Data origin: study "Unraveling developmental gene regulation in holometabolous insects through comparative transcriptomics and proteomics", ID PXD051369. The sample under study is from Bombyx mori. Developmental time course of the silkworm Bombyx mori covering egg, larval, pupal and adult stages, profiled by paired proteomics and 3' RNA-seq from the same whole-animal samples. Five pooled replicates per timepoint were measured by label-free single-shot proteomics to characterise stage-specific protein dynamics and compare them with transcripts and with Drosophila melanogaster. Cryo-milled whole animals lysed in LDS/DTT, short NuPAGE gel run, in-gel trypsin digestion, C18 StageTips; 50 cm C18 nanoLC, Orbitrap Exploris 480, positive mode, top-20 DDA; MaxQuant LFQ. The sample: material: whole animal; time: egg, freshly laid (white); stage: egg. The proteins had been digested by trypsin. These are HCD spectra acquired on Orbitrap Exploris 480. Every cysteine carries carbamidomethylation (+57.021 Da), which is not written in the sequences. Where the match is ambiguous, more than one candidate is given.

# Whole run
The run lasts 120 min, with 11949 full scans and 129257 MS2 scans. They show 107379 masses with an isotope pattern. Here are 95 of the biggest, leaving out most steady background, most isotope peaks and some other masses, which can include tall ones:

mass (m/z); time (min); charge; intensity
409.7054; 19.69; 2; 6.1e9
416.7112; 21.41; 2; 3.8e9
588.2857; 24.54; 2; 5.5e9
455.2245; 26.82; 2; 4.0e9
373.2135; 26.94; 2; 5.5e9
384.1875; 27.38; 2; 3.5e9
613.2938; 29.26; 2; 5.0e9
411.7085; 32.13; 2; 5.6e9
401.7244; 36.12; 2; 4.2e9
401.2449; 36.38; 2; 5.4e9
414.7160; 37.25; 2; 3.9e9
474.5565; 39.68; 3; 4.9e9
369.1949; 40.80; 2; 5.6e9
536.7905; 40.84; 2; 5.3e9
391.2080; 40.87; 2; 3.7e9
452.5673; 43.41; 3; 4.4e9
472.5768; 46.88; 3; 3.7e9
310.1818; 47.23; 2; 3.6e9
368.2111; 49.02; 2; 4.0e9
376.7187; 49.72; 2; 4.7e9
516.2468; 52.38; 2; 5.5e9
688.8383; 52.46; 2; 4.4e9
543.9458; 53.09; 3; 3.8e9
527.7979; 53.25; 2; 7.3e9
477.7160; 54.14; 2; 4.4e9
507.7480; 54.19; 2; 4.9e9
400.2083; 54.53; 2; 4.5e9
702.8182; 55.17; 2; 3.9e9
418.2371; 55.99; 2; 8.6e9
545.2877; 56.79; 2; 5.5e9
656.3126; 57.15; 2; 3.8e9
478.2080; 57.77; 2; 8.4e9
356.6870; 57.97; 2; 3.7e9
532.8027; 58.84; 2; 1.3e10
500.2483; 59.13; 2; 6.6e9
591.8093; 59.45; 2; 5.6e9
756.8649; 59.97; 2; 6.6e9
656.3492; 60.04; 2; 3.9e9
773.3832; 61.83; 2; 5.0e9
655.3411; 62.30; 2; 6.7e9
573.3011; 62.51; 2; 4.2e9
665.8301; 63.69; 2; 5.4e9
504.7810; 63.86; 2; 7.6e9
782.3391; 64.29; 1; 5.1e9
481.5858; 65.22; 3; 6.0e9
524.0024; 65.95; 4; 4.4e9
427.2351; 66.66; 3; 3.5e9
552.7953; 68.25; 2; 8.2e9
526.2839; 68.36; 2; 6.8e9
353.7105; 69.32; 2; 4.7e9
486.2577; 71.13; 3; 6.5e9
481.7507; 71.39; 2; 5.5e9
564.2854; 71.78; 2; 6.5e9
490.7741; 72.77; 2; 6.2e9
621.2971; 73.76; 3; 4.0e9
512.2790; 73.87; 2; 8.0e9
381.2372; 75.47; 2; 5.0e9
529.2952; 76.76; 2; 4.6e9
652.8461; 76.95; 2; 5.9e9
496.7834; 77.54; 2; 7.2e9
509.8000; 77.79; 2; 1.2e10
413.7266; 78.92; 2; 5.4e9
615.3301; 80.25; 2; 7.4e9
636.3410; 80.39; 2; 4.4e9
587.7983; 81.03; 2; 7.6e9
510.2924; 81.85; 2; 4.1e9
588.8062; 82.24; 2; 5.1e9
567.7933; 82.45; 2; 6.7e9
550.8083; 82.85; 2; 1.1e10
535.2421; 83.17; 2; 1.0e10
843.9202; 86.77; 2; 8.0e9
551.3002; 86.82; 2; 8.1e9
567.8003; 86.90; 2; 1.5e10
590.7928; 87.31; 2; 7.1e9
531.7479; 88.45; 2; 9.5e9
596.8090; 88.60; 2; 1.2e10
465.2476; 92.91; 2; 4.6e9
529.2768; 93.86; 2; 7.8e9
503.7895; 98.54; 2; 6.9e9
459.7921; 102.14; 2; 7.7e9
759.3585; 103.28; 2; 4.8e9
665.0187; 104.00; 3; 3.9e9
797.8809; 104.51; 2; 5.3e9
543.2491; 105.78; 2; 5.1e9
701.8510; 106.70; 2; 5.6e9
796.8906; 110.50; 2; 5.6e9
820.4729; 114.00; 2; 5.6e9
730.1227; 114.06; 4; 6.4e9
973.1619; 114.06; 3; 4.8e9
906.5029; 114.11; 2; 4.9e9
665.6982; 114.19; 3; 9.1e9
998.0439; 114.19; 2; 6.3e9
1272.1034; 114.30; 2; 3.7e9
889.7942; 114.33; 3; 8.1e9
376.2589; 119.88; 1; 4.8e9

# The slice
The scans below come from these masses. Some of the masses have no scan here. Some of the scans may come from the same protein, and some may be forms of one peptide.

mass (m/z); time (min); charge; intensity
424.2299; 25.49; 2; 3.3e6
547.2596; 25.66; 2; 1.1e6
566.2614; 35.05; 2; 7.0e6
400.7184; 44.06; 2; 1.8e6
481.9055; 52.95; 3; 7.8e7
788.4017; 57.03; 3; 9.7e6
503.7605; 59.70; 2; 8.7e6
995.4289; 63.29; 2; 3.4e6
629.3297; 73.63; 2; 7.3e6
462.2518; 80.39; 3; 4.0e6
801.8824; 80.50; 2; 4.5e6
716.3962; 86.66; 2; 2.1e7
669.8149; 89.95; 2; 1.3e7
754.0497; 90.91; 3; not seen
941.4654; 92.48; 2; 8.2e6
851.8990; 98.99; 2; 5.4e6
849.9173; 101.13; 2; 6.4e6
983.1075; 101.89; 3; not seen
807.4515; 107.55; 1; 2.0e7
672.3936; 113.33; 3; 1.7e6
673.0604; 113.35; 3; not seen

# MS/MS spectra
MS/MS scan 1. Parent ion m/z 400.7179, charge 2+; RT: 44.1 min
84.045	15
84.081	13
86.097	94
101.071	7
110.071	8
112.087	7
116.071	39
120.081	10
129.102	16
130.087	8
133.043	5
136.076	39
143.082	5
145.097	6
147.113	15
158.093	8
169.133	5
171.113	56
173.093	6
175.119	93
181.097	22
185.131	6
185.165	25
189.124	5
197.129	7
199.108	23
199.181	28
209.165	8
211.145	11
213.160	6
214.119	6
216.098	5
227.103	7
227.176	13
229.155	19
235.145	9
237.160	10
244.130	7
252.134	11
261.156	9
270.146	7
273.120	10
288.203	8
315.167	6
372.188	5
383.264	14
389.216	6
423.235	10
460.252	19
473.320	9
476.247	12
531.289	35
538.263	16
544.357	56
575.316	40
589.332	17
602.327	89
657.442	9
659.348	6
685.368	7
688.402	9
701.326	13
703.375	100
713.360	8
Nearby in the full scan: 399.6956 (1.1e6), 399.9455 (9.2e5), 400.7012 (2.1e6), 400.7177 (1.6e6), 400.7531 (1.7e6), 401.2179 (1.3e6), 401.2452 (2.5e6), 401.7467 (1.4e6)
Match: PTAAAVDR 0.99
From: phosphoglucomutase (alpha-D-glucose-1,6-bisphosphate-dependent) (A0A8R2ANZ7)
Assignments:
m/z 112.087: imm R-NH3
m/z 143.082: int AA
m/z 145.097: int TA-CO
m/z 158.093: y1-NH3
m/z 171.113: a2
m/z 173.093: int TA
m/z 175.119: y1
m/z 181.097: b2-H2O
m/z 199.108: b2
m/z 214.119: int AAA
m/z 244.130: int TAA
m/z 252.134: b3-H2O
m/z 270.146: b3
m/z 273.120: y2-NH3
m/z 315.167: int TAAA
m/z 372.188: y3-NH3
m/z 389.216: y3
m/z 460.252: y4
m/z 531.289: y5
m/z 602.327: y6
m/z 685.368: y7-H2O
m/z 703.375: y7

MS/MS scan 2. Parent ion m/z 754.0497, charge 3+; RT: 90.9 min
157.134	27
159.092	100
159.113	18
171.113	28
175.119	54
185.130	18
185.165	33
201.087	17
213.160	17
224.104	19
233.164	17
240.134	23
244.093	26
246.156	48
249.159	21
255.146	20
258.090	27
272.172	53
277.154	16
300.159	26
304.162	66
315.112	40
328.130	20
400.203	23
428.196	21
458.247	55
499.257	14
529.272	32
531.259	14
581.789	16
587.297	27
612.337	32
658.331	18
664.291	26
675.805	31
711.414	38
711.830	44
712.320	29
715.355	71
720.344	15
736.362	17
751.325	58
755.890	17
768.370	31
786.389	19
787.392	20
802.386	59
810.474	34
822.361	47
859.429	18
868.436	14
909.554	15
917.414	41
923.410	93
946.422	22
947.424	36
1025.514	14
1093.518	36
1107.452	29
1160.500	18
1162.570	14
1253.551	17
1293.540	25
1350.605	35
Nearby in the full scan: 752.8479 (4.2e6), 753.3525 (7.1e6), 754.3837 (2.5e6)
Match: VAEIQAVVVPCGITASSSADER as its M+1 isotope 0.99
From: Bifunctional glutamate/proline--tRNA ligase (A0A8R2HP68)
Assignments:
m/z 171.113: b2
m/z 175.119: y1
m/z 300.159: b3
m/z 304.162: y2
m/z 315.112: int PCG
m/z 428.196: int PCGI
m/z 612.337: b6
m/z 664.291: y6
m/z 675.805: y13 2+
m/z 711.414: b7
m/z 751.325: y7
m/z 810.474: b8
m/z 822.361: y8
m/z 909.554: b9
m/z 923.410: y9
m/z 1093.518: y11
m/z 1253.551: y12
m/z 1350.605: y13

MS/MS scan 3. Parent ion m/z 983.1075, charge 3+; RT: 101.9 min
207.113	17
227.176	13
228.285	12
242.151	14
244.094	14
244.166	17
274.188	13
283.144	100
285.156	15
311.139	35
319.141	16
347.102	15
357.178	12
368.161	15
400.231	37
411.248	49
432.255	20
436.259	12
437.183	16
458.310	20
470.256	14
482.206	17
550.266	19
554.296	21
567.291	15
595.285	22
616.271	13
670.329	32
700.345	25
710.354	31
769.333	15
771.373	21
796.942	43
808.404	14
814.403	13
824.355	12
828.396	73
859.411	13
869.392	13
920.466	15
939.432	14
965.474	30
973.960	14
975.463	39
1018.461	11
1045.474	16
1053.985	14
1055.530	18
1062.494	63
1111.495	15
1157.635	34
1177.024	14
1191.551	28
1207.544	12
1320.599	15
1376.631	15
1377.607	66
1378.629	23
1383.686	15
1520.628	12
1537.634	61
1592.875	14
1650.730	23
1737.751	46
Match: YFGNLMDAGQLSLCGEESFGTGSDHVR 0.99
From: phosphoglucomutase (alpha-D-glucose-1,6-bisphosphate-dependent) (A0A8R2ANZ7)
Assignments:
m/z 242.151: int QL
m/z 244.094: int DAG
m/z 274.188: y2
m/z 283.144: a2
m/z 285.156: int GNL
m/z 311.139: b2
m/z 319.141: int FGN
m/z 347.102: int CGE
m/z 368.161: b3
m/z 411.248: y3
m/z 482.206: b4
m/z 567.291: a5
m/z 595.285: b5
m/z 670.329: y6
m/z 769.333: y14 2+
m/z 771.373: y7
m/z 828.396: y8
m/z 869.392: y16 2+
m/z 975.463: y9
m/z 1018.461: y19 2+
m/z 1045.474: y10-NH3
m/z 1053.985: y20 2+
m/z 1062.494: y10
m/z 1111.495: y21 2+
m/z 1177.024: y22 2+
m/z 1191.551: y11
m/z 1320.599: y12
m/z 1377.607: y13
m/z 1520.628: y14-NH3
m/z 1537.634: y14
m/z 1650.730: y15
m/z 1737.751: y16

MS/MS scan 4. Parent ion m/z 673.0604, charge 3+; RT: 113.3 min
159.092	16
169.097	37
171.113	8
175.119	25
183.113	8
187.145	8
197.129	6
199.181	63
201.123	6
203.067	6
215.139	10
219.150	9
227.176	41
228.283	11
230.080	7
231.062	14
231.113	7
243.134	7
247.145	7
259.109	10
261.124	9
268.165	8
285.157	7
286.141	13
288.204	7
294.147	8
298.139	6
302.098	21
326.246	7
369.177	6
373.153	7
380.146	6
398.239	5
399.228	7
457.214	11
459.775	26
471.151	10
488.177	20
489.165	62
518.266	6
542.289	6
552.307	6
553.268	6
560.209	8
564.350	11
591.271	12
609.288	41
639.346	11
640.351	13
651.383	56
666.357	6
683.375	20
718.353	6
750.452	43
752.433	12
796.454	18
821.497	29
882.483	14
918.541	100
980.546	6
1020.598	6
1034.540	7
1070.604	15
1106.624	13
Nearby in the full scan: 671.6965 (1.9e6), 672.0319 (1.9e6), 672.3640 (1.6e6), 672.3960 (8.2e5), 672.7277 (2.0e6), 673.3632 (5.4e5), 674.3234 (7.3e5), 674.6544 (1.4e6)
Match: LIVGQN[Deamidated]GILSTPAVSYIIR as its M+2 isotope 0.70; else LIVGQ[Deamidated]NGILSTPAVSYIIR as its M+2 isotope 0.20
From: phosphoglucomutase (alpha-D-glucose-1,6-bisphosphate-dependent) (A0A8R2ANZ7)
Assignments for the first candidate:
m/z 169.097: int PA
m/z 171.113: int GI
m/z 175.119: y1
m/z 183.113: int LS-H2O
m/z 199.181: a2
m/z 201.123: int LS
m/z 227.176: b2
m/z 268.165: int PAV
m/z 285.157: int VGQ
m/z 286.141: int N[Deamidated]GI
m/z 288.204: y2
m/z 326.246: b3
m/z 398.239: int IVGQ
m/z 399.228: int N[Deamidated]GIL
m/z 459.775: y8 2+
m/z 518.266: int PAVSY
m/z 564.350: y4
m/z 651.383: y5
m/z 666.357: b7-NH3
m/z 683.375: b7
m/z 750.452: y6
m/z 796.454: b8
m/z 821.497: y7
m/z 918.541: y8
m/z 1106.624: y10

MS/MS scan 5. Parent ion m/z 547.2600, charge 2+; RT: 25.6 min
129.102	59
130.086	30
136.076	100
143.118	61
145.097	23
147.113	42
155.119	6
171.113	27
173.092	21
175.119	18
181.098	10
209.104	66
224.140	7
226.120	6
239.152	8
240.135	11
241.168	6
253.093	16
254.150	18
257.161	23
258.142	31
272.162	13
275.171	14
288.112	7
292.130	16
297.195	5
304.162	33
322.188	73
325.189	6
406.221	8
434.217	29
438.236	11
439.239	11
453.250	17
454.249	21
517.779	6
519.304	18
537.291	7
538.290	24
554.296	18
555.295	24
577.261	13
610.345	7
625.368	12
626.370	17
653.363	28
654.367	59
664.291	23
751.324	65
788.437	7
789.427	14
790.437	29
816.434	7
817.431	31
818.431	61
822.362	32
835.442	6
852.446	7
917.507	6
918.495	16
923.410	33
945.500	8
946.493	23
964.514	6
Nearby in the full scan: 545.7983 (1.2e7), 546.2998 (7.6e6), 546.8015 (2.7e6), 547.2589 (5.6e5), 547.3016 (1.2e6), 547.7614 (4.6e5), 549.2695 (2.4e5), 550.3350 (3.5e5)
Match: GITASSSADER 0.99
From: Bifunctional glutamate/proline--tRNA ligase (A0A8R2HP68)
Assignments:
m/z 143.118: a2
m/z 171.113: b2
m/z 175.119: y1
m/z 254.150: b3-H2O
m/z 272.162: b3
m/z 304.162: y2
m/z 325.189: b4-H2O
m/z 577.261: y5
m/z 664.291: y6
m/z 751.324: y7
m/z 822.362: y8
m/z 923.410: y9

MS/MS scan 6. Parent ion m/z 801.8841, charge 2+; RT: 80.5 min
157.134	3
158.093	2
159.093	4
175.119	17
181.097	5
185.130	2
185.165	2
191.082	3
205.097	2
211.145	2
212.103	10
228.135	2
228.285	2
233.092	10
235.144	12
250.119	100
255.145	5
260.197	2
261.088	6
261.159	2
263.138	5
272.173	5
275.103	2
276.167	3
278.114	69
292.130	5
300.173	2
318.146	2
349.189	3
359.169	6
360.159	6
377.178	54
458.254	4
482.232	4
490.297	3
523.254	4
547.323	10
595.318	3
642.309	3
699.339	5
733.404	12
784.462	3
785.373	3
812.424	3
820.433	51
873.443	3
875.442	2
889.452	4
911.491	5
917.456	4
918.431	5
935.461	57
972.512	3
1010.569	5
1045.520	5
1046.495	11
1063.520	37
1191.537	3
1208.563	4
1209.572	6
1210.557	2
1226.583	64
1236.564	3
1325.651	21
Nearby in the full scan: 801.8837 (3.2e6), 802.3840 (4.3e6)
Match: NYVYQN[Deamidated]SWGITTR 0.99
From: Bifunctional glutamate/proline--tRNA ligase (A0A8R2HP68)
Assignments:
m/z 158.093: y1-NH3
m/z 159.093: imm W
m/z 175.119: y1
m/z 235.144: int YV-CO
m/z 250.119: a2
m/z 261.088: b2-NH3
m/z 263.138: int YV
m/z 276.167: y2
m/z 278.114: b2
m/z 292.130: int YQ
m/z 349.189: a3
m/z 359.169: b3-H2O
m/z 360.159: b3-NH3
m/z 490.297: y4
m/z 523.254: y9-H2O 2+
m/z 547.323: y5
m/z 733.404: y6
m/z 820.433: y7
m/z 917.456: y8-H2O
m/z 918.431: y8-NH3
m/z 935.461: y8
m/z 1046.495: y9-NH3
m/z 1063.520: y9
m/z 1208.563: y10-H2O
m/z 1209.572: y10-H2O iso1
m/z 1226.583: y10
m/z 1325.651: y11

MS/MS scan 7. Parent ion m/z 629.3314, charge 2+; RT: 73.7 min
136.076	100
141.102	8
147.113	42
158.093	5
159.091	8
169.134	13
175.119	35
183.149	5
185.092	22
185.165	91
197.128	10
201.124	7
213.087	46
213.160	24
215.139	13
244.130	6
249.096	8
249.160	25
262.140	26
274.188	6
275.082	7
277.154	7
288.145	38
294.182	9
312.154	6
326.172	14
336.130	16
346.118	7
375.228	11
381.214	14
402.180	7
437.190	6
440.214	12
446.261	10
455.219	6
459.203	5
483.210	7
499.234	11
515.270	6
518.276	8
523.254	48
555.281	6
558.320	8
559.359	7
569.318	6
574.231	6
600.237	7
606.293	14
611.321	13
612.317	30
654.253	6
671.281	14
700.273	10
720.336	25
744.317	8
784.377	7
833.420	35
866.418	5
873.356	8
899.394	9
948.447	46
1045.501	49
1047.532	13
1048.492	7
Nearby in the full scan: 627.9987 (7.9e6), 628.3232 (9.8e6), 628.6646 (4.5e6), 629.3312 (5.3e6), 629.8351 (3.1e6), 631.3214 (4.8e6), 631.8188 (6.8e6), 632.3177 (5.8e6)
Match: IVPDLNCAIDK 0.99
From: phosphoglucomutase (alpha-D-glucose-1,6-bisphosphate-dependent) (A0A8R2ANZ7)
Assignments:
m/z 147.113: y1
m/z 185.165: a2
m/z 213.160: b2
m/z 244.130: y2-H2O
m/z 262.140: y2
m/z 312.154: int VPD
m/z 326.172: int PDL
m/z 346.118: int NCA
m/z 375.228: y3
m/z 440.214: int PDLN
m/z 446.261: y4
m/z 459.203: int LNCA
m/z 523.254: y9 2+
m/z 606.293: y5
m/z 671.281: int PDLNCA
m/z 720.336: y6
m/z 833.420: y7
m/z 948.447: y8
m/z 1045.501: y9

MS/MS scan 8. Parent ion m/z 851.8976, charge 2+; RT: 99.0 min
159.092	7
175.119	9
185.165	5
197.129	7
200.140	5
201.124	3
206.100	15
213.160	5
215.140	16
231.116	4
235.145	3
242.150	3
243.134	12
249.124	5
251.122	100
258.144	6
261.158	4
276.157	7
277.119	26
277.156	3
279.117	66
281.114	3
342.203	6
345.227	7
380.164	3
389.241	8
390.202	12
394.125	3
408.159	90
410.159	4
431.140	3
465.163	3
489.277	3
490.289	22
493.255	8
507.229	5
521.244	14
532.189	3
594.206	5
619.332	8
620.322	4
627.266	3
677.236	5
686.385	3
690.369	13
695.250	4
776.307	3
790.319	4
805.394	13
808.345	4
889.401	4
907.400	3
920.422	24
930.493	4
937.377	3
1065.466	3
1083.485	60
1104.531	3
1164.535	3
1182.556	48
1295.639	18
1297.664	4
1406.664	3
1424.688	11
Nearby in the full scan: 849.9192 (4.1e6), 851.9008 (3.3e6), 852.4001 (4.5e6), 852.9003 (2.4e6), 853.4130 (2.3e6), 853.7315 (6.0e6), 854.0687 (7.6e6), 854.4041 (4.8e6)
Match: MFEIVYDDAETLEK 0.99
From: Bifunctional glutamate/proline--tRNA ligase (A0A8R2HP68)
Assignments:
m/z 185.165: int IV-CO
m/z 197.129: int TL-H2O
m/z 213.160: int IV
m/z 215.140: int TL
m/z 243.134: int EI
m/z 249.124: int FE-CO
m/z 251.122: a2
m/z 258.144: y2-H2O
m/z 276.157: y2
m/z 277.119: int FE
m/z 279.117: b2
m/z 342.203: int EIV
m/z 380.164: a3
m/z 389.241: y3
m/z 390.202: int FEI
m/z 394.125: int YDD
m/z 408.159: b3
m/z 431.140: int DDAE
m/z 465.163: int YDDA
m/z 490.289: y4
m/z 521.244: b4
m/z 619.332: y5
m/z 690.369: y6
m/z 805.394: y7
m/z 920.422: y8
m/z 1083.485: y9
m/z 1164.535: y10-H2O
m/z 1182.556: y10
m/z 1295.639: y11
m/z 1406.664: y12-H2O
m/z 1424.688: y12

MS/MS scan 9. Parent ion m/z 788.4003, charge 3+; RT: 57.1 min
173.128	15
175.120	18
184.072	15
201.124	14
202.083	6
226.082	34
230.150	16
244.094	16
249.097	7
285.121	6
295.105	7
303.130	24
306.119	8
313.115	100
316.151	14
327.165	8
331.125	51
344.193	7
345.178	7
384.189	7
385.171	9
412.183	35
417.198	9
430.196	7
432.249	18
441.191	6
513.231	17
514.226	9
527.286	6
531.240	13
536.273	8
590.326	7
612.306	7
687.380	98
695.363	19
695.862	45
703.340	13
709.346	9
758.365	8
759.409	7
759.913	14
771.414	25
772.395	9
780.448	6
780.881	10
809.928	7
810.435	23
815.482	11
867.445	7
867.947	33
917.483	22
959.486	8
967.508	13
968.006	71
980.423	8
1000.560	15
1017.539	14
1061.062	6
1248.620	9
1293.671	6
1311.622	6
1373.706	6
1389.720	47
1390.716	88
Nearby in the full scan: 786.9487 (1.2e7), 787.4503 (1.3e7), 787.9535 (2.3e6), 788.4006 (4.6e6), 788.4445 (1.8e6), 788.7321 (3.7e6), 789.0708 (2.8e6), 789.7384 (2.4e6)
Match: [Acetyl]-SNSVTVDTKPYEGQKPGTSGLR 0.99
From: phosphoglucomutase (alpha-D-glucose-1,6-bisphosphate-dependent) (A0A8R2ANZ7)
Assignments:
m/z 173.128: int VT-CO
m/z 175.120: y1
m/z 184.072: int NS-H2O
m/z 201.124: int VT
m/z 202.083: int NS
m/z 226.082: b2-H2O
m/z 230.150: int TK
m/z 244.094: b2
m/z 303.130: a3
m/z 313.115: b3-H2O
m/z 316.151: int TVD
m/z 327.165: int DTK-H2O
m/z 331.125: b3
m/z 344.193: y7 2+
m/z 345.178: int DTK
m/z 412.183: b4-H2O
m/z 417.198: int TVDT
m/z 430.196: b4
m/z 432.249: y4
m/z 513.231: b5-H2O
m/z 531.240: b5
m/z 536.273: b10 2+
m/z 590.326: y6
m/z 612.306: b6-H2O
m/z 687.380: y7
m/z 695.363: y13 2+
m/z 703.340: int PYEGQK
m/z 759.409: y14 2+
m/z 809.928: y15 2+
m/z 815.482: y8
m/z 867.445: y16 2+
m/z 967.508: y18 2+
m/z 1000.560: y10
m/z 1389.720: y13

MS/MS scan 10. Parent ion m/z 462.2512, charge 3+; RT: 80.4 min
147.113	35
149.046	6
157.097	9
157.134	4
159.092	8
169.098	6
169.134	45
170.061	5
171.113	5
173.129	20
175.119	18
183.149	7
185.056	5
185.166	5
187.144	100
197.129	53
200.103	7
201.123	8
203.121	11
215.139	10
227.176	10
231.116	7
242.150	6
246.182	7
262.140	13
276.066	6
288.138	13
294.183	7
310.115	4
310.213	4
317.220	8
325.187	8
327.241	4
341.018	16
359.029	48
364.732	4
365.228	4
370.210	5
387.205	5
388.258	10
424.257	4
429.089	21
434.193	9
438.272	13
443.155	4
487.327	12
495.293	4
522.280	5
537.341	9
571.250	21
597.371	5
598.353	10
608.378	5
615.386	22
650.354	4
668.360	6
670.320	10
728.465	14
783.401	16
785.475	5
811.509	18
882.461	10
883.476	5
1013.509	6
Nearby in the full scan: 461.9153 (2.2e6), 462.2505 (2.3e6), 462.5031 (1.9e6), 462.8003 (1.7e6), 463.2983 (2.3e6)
Match: TIGVMVLVHGDDK as its M+1 isotope 0.99
From: Bifunctional glutamate/proline--tRNA ligase (A0A8R2HP68)
Assignments:
m/z 147.113: y1
m/z 187.144: a2
m/z 197.129: b2-H2O
m/z 215.139: b2
m/z 262.140: y2
m/z 288.138: int GVM
m/z 310.115: int HGD
m/z 387.205: int GVMV
m/z 434.193: y4
m/z 571.250: y5
m/z 670.320: y6
m/z 783.401: y7
m/z 882.461: y8
m/z 1013.509: y9

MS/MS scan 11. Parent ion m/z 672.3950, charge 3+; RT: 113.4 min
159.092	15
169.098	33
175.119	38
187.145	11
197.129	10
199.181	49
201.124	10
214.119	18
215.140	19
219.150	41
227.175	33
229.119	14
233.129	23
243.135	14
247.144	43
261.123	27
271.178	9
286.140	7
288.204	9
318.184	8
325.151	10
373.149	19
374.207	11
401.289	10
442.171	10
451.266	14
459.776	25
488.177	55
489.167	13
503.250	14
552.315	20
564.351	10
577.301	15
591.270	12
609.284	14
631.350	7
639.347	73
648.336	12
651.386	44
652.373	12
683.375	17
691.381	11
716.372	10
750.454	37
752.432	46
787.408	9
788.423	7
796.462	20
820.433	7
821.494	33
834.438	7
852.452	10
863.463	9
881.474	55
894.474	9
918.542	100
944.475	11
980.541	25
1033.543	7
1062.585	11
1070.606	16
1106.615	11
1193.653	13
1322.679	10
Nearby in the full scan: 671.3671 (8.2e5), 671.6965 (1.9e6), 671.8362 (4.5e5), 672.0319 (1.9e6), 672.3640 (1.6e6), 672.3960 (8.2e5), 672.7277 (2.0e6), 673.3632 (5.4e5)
Match: LIVGQN[Deamidated]GILSTPAVSYIIR 0.70; else LIVGQ[Deamidated]NGILSTPAVSYIIR 0.15; else none of these 0.15
From: phosphoglucomutase (alpha-D-glucose-1,6-bisphosphate-dependent) (A0A8R2ANZ7)
Assignments for the first candidate:
m/z 175.119: y1
m/z 199.181: a2
m/z 227.175: b2
m/z 271.178: y2-NH3
m/z 286.140: int N[Deamidated]GI
m/z 288.204: y2
m/z 401.289: y3
m/z 451.266: y8-NH3 2+
m/z 459.776: y8 2+
m/z 564.351: y4
m/z 631.350: int PAVSYI
m/z 651.386: y5
m/z 683.375: b7
m/z 750.454: y6
m/z 796.462: b8
m/z 821.494: y7
m/z 918.542: y8
m/z 1106.615: y10

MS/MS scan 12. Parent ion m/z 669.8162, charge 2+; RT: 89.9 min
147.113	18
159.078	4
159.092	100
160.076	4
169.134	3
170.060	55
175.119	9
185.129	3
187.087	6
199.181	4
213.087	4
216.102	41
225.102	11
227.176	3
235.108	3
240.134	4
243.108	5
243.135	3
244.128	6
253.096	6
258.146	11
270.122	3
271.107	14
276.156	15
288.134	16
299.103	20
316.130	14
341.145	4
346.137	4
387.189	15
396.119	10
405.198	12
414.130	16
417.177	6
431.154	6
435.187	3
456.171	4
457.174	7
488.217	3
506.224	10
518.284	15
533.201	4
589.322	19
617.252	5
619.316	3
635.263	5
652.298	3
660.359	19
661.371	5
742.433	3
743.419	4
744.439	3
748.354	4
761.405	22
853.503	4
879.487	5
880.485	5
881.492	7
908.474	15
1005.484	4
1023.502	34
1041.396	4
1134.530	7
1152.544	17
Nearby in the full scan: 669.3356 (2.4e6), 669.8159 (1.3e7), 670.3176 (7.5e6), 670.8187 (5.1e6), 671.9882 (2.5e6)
Match: WEDFTAALEEK 0.99
From: Bifunctional glutamate/proline--tRNA ligase (A0A8R2HP68)
Assignments:
m/z 147.113: y1
m/z 159.092: imm W
m/z 185.129: int AL
m/z 243.135: int LE
m/z 244.128: int TAA
m/z 258.146: y2-H2O
m/z 276.156: y2
m/z 288.134: a2
m/z 316.130: b2
m/z 387.189: y3-H2O
m/z 405.198: y3
m/z 431.154: b3
m/z 435.187: int DFTA
m/z 518.284: y4
m/z 589.322: y5
m/z 660.359: y6
m/z 761.405: y7
m/z 908.474: y8
m/z 1005.484: y9-H2O
m/z 1023.502: y9
m/z 1134.530: y10-H2O
m/z 1152.544: y10

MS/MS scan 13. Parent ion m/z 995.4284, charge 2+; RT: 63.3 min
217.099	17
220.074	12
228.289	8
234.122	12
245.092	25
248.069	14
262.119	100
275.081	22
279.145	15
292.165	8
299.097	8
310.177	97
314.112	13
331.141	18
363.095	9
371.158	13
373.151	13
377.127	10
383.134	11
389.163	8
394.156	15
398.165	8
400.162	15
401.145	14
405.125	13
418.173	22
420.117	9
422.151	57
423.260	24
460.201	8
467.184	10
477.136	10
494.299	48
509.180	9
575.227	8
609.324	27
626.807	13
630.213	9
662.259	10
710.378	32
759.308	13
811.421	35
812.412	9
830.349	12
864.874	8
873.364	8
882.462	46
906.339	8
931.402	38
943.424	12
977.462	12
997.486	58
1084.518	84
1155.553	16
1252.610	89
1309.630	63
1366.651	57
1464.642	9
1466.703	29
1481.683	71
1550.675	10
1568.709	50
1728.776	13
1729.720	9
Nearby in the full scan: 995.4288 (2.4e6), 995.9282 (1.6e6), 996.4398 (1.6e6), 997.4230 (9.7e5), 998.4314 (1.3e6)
Match: FNCSN[Deamidated]GGPASDATTDAIYK 0.99
From: phosphoglucomutase (alpha-D-glucose-1,6-bisphosphate-dependent) (A0A8R2ANZ7)
Assignments:
m/z 220.074: int CS-CO
m/z 234.122: a2
m/z 245.092: b2-NH3
m/z 248.069: int CS
m/z 262.119: b2
m/z 275.081: int NC
m/z 292.165: y2-H2O
m/z 310.177: y2
m/z 363.095: int CSN[Deamidated]
m/z 371.158: int PASD
m/z 394.156: a3
m/z 405.125: b3-NH3
m/z 420.117: int CSN[Deamidated]G
m/z 422.151: b3
m/z 423.260: y3
m/z 494.299: y4
m/z 509.180: b4
m/z 609.324: y5
m/z 626.807: y12 2+
m/z 710.378: y6
m/z 811.421: y7
m/z 864.874: y17 2+
m/z 882.462: y8
m/z 906.339: b9
m/z 997.486: y9
m/z 1084.518: y10
m/z 1155.553: y11
m/z 1252.610: y12
m/z 1309.630: y13
m/z 1366.651: y14
m/z 1464.642: y15-NH3
m/z 1481.683: y15
m/z 1568.709: y16

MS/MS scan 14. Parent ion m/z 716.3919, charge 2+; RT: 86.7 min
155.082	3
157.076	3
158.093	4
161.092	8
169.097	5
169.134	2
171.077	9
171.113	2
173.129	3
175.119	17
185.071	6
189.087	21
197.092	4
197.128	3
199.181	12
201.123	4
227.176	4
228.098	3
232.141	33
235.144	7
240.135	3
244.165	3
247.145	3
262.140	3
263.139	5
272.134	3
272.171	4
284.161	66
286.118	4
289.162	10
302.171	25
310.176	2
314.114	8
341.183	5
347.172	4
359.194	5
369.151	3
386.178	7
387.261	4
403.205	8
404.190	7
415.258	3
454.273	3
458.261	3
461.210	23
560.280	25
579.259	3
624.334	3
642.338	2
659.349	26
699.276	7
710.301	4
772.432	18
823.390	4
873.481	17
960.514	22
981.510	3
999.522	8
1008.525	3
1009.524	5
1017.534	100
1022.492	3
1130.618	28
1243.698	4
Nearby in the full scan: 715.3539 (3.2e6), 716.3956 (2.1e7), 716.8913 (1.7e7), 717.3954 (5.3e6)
Match: TSLIGSTLVVGGDGR 0.99
From: phosphoglucomutase (alpha-D-glucose-1,6-bisphosphate-dependent) (A0A8R2ANZ7)
Assignments:
m/z 158.093: y1-NH3
m/z 161.092: a2
m/z 171.077: b2-H2O
m/z 171.113: int IG
m/z 173.129: int SL-CO
m/z 175.119: y1
m/z 189.087: b2
m/z 199.181: int LI-CO
m/z 201.123: int SL
m/z 227.176: int LI
m/z 232.141: y2
m/z 284.161: b3-H2O
m/z 302.171: b3
m/z 359.194: int IGST
m/z 386.178: y4-H2O
m/z 387.261: a4
m/z 404.190: y4
m/z 415.258: b4
m/z 461.210: y5
m/z 560.280: y6
m/z 659.349: y7
m/z 772.432: y8
m/z 873.481: y9
m/z 960.514: y10
m/z 999.522: y11-H2O
m/z 1017.534: y11
m/z 1130.618: y12
m/z 1243.698: y13

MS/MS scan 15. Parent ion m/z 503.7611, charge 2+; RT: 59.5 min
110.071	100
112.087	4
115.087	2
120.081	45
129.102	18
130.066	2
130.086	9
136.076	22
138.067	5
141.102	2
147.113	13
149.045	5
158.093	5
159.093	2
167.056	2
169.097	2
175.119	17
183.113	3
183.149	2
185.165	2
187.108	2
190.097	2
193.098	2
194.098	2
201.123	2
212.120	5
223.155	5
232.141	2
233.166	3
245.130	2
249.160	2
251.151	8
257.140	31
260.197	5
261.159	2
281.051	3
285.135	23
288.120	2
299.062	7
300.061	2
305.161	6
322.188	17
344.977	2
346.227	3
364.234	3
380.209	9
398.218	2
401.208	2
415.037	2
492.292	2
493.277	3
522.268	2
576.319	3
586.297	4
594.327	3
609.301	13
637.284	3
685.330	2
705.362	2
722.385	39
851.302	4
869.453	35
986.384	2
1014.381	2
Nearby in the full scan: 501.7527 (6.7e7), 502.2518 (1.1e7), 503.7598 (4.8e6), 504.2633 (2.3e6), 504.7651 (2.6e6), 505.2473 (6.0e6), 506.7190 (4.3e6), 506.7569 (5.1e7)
Match: HFLSAEFR 0.99
From: Bifunctional glutamate/proline--tRNA ligase (A0A8R2HP68)
Assignments:
m/z 110.071: imm H
m/z 112.087: imm R-NH3
m/z 120.081: imm F
m/z 158.093: y1-NH3
m/z 175.119: y1
m/z 183.113: int LS-H2O
m/z 201.123: int LS
m/z 233.166: int FL-CO
m/z 257.140: a2
m/z 261.159: int FL
m/z 285.135: b2
m/z 288.120: int SAE
m/z 305.161: y2-NH3
m/z 322.188: y2
m/z 380.209: b3-H2O
m/z 398.218: b3
m/z 522.268: y4
m/z 609.301: y5
m/z 685.330: b6
m/z 705.362: y6-NH3
m/z 722.385: y6
m/z 869.453: y7

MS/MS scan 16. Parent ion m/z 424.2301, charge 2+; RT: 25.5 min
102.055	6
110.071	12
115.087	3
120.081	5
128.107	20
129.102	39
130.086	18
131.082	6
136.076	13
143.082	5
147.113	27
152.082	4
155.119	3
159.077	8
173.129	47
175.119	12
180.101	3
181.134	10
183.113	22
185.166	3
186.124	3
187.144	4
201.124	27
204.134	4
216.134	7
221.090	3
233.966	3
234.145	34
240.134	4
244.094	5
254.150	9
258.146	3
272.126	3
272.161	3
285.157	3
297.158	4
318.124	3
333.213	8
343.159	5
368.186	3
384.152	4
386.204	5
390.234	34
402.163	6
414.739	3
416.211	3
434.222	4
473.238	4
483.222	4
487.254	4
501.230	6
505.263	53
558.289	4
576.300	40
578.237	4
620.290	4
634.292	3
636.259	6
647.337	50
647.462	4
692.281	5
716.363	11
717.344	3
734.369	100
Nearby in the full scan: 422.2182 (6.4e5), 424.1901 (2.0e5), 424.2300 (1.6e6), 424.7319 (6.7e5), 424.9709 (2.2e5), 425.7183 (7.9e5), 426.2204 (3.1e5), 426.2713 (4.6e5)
Match: ISAAN[Deamidated]GVSK 0.99
From: phosphoglucomutase (alpha-D-glucose-1,6-bisphosphate-dependent) (A0A8R2ANZ7)
Assignments:
m/z 115.087: int AA-CO
m/z 129.102: y1-H2O
m/z 130.086: y1-NH3
m/z 131.082: int SA-CO
m/z 143.082: int AA
m/z 147.113: y1
m/z 159.077: int SA
m/z 173.129: a2
m/z 183.113: b2-H2O
m/z 201.124: b2
m/z 216.134: y2-H2O
m/z 234.145: y2
m/z 244.094: int AN[Deamidated]G
m/z 254.150: b3-H2O
m/z 272.126: int N[Deamidated]GV
m/z 272.161: b3
m/z 333.213: y3
m/z 343.159: int AN[Deamidated]GV
m/z 390.234: y4
m/z 487.254: y5-H2O
m/z 505.263: y5
m/z 558.289: y6-H2O
m/z 576.300: y6
m/z 647.337: y7
m/z 716.363: y8-H2O
m/z 717.344: y8-NH3
m/z 734.369: y8

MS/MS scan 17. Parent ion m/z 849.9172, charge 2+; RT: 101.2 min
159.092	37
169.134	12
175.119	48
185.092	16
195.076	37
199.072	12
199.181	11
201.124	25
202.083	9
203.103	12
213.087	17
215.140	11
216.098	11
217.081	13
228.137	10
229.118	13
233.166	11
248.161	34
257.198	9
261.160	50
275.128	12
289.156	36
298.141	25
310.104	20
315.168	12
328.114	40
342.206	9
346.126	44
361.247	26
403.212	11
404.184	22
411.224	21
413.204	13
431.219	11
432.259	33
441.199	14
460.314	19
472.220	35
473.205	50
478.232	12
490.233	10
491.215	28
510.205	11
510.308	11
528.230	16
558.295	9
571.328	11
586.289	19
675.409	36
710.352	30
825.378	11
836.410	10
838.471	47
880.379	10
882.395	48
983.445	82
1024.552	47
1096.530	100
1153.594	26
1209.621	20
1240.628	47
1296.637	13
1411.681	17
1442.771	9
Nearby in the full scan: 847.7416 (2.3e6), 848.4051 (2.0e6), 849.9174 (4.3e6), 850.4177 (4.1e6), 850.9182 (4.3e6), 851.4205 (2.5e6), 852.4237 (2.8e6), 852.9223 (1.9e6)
Match: ETDLSEWYSQVITK 0.99
From: Bifunctional glutamate/proline--tRNA ligase (A0A8R2HP68)
Assignments:
m/z 159.092: imm W
m/z 203.103: a2
m/z 213.087: b2-H2O
m/z 248.161: y2
m/z 315.168: int SQV
m/z 328.114: b3-H2O
m/z 346.126: b3
m/z 361.247: y3
m/z 411.224: y7-NH3 2+
m/z 441.199: b4-H2O
m/z 460.314: y4
m/z 478.232: int YSQV
m/z 528.230: b5-H2O
m/z 675.409: y6
m/z 838.471: y7
m/z 1024.552: y8
m/z 1153.594: y9
m/z 1240.628: y10

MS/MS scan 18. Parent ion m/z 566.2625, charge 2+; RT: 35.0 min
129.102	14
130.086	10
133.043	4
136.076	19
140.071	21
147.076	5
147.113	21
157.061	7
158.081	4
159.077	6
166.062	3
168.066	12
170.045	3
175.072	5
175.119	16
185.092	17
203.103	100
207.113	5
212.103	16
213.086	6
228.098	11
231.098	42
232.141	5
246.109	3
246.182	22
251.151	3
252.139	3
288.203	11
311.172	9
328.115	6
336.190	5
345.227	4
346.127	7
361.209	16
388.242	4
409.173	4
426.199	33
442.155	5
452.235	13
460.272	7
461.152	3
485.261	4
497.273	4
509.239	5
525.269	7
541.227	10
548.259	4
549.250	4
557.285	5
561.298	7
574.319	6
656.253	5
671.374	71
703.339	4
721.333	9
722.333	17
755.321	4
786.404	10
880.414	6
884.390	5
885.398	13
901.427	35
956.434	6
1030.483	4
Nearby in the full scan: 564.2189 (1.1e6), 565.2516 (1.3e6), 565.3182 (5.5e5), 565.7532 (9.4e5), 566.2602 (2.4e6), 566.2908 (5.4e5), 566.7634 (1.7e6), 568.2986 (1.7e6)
Match: TEDDPNVDVK 0.99
From: Bifunctional glutamate/proline--tRNA ligase (A0A8R2HP68)
Assignments:
m/z 129.102: y1-H2O
m/z 130.086: y1-NH3
m/z 147.113: y1
m/z 203.103: a2
m/z 212.103: int PN
m/z 213.086: b2-H2O
m/z 231.098: b2
m/z 246.182: y2
m/z 311.172: int PNV
m/z 328.115: b3-H2O
m/z 336.190: y6 2+
m/z 346.127: b3
m/z 361.209: y3
m/z 426.199: int DPNV
m/z 442.155: int DDPN
m/z 460.272: y4
m/z 461.152: b4
m/z 525.269: int PNVDV
m/z 574.319: y5
m/z 671.374: y6
m/z 786.404: y7
m/z 901.427: y8
Probably co-isolated: SSAYCTDVAR, 2+, precursor 565.25. Ions: b2 175.072, y1 175.119, b3 246.109, y3 345.227, b4 409.173, y5 561.298, y6 721.333, y7 884.390

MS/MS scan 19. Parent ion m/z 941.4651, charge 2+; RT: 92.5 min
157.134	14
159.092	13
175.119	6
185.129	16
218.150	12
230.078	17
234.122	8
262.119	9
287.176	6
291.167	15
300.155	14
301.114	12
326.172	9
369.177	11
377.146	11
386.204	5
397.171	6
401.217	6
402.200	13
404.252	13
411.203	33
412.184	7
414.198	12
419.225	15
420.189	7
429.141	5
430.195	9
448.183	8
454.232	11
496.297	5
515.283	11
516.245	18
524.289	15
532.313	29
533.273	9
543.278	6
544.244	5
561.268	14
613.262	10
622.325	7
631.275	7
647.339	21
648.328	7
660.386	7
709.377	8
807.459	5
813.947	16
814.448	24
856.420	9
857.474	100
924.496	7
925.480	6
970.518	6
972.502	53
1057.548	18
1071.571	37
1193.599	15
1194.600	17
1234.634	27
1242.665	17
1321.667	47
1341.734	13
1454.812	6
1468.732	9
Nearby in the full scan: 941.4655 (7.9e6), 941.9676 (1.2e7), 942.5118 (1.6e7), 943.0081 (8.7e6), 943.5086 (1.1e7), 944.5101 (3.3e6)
Match: LADNFSYVDPIDQSVAK 0.99
From: phosphoglucomutase (alpha-D-glucose-1,6-bisphosphate-dependent) (A0A8R2ANZ7)
Assignments:
m/z 157.134: a2
m/z 185.129: b2
m/z 218.150: y2
m/z 230.078: int DN
m/z 234.122: int NF-CO
m/z 262.119: int NF
m/z 300.155: b3
m/z 301.114: int ADN
m/z 326.172: int DPI
m/z 377.146: int DNF
m/z 386.204: a4
m/z 397.171: b4-NH3
m/z 404.252: y4
m/z 414.198: b4
m/z 430.195: int DQSV
m/z 448.183: int ADNF
m/z 454.232: int PIDQ
m/z 515.283: y5-NH3
m/z 532.313: y5
m/z 533.273: a5
m/z 544.244: b5-NH3
m/z 561.268: b5
m/z 631.275: b6-NH3
m/z 647.339: y6
m/z 857.474: y8
m/z 972.502: y9
m/z 1071.571: y10
m/z 1234.634: y11
m/z 1321.667: y12
m/z 1468.732: y13

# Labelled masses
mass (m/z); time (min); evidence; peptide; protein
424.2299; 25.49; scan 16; ISAAN[Deamidated]GVSK; phosphoglucomutase (alpha-D-glucose-1,6-bisphosphate-dependent) (A0A8R2ANZ7)
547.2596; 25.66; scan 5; GITASSSADER; Bifunctional glutamate/proline--tRNA ligase (A0A8R2HP68)
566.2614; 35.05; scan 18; TEDDPNVDVK; Bifunctional glutamate/proline--tRNA ligase (A0A8R2HP68)
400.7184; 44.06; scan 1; PTAAAVDR; phosphoglucomutase (alpha-D-glucose-1,6-bisphosphate-dependent) (A0A8R2ANZ7)
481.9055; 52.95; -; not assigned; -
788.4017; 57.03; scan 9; [Acetyl]-SNSVTVDTKPYEGQKPGTSGLR; phosphoglucomutase (alpha-D-glucose-1,6-bisphosphate-dependent) (A0A8R2ANZ7)
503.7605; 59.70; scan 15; HFLSAEFR; Bifunctional glutamate/proline--tRNA ligase (A0A8R2HP68)
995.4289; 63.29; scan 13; FNCSN[Deamidated]GGPASDATTDAIYK; phosphoglucomutase (alpha-D-glucose-1,6-bisphosphate-dependent) (A0A8R2ANZ7)
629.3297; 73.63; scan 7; IVPDLNCAIDK; phosphoglucomutase (alpha-D-glucose-1,6-bisphosphate-dependent) (A0A8R2ANZ7)
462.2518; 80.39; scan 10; TIGVMVLVHGDDK as its M+1 isotope; Bifunctional glutamate/proline--tRNA ligase (A0A8R2HP68)
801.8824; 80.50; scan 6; NYVYQN[Deamidated]SWGITTR; Bifunctional glutamate/proline--tRNA ligase (A0A8R2HP68)
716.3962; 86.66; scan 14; TSLIGSTLVVGGDGR; phosphoglucomutase (alpha-D-glucose-1,6-bisphosphate-dependent) (A0A8R2ANZ7)
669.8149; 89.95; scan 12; WEDFTAALEEK; Bifunctional glutamate/proline--tRNA ligase (A0A8R2HP68)
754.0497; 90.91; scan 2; VAEIQAVVVPCGITASSSADER as its M+1 isotope; Bifunctional glutamate/proline--tRNA ligase (A0A8R2HP68)
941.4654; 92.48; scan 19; LADNFSYVDPIDQSVAK; phosphoglucomutase (alpha-D-glucose-1,6-bisphosphate-dependent) (A0A8R2ANZ7)
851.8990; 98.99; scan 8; MFEIVYDDAETLEK; Bifunctional glutamate/proline--tRNA ligase (A0A8R2HP68)
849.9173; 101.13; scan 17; ETDLSEWYSQVITK; Bifunctional glutamate/proline--tRNA ligase (A0A8R2HP68)
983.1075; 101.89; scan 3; YFGNLMDAGQLSLCGEESFGTGSDHVR; phosphoglucomutase (alpha-D-glucose-1,6-bisphosphate-dependent) (A0A8R2ANZ7)
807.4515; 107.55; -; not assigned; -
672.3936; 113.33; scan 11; LIVGQN[Deamidated]GILSTPAVSYIIR (uncertain); phosphoglucomutase (alpha-D-glucose-1,6-bisphosphate-dependent) (A0A8R2ANZ7)
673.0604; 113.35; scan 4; LIVGQN[Deamidated]GILSTPAVSYIIR as its M+2 isotope (uncertain); phosphoglucomutase (alpha-D-glucose-1,6-bisphosphate-dependent) (A0A8R2ANZ7)

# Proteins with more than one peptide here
- Scans 1, 3, 4, 7, 9, 11, 13, 14, 16 and 19: 9 peptides of phosphoglucomutase (alpha-D-glucose-1,6-bisphosphate-dependent) (A0A8R2ANZ7). These scans cover residues 2-23, 48-62, 75-102, 129-147, 157-167, 335-342, 360-386 and 469-485 of its 559 residues.
- Scans 2, 5, 6, 8, 10, 12, 15, 17 and 18: 9 peptides of Bifunctional glutamate/proline--tRNA ligase (A0A8R2HP68). These scans cover residues 1046-1059, 1087-1094, 1276-1315, 1323-1344, 1454-1464 and 1488-1497 of its 1541 residues.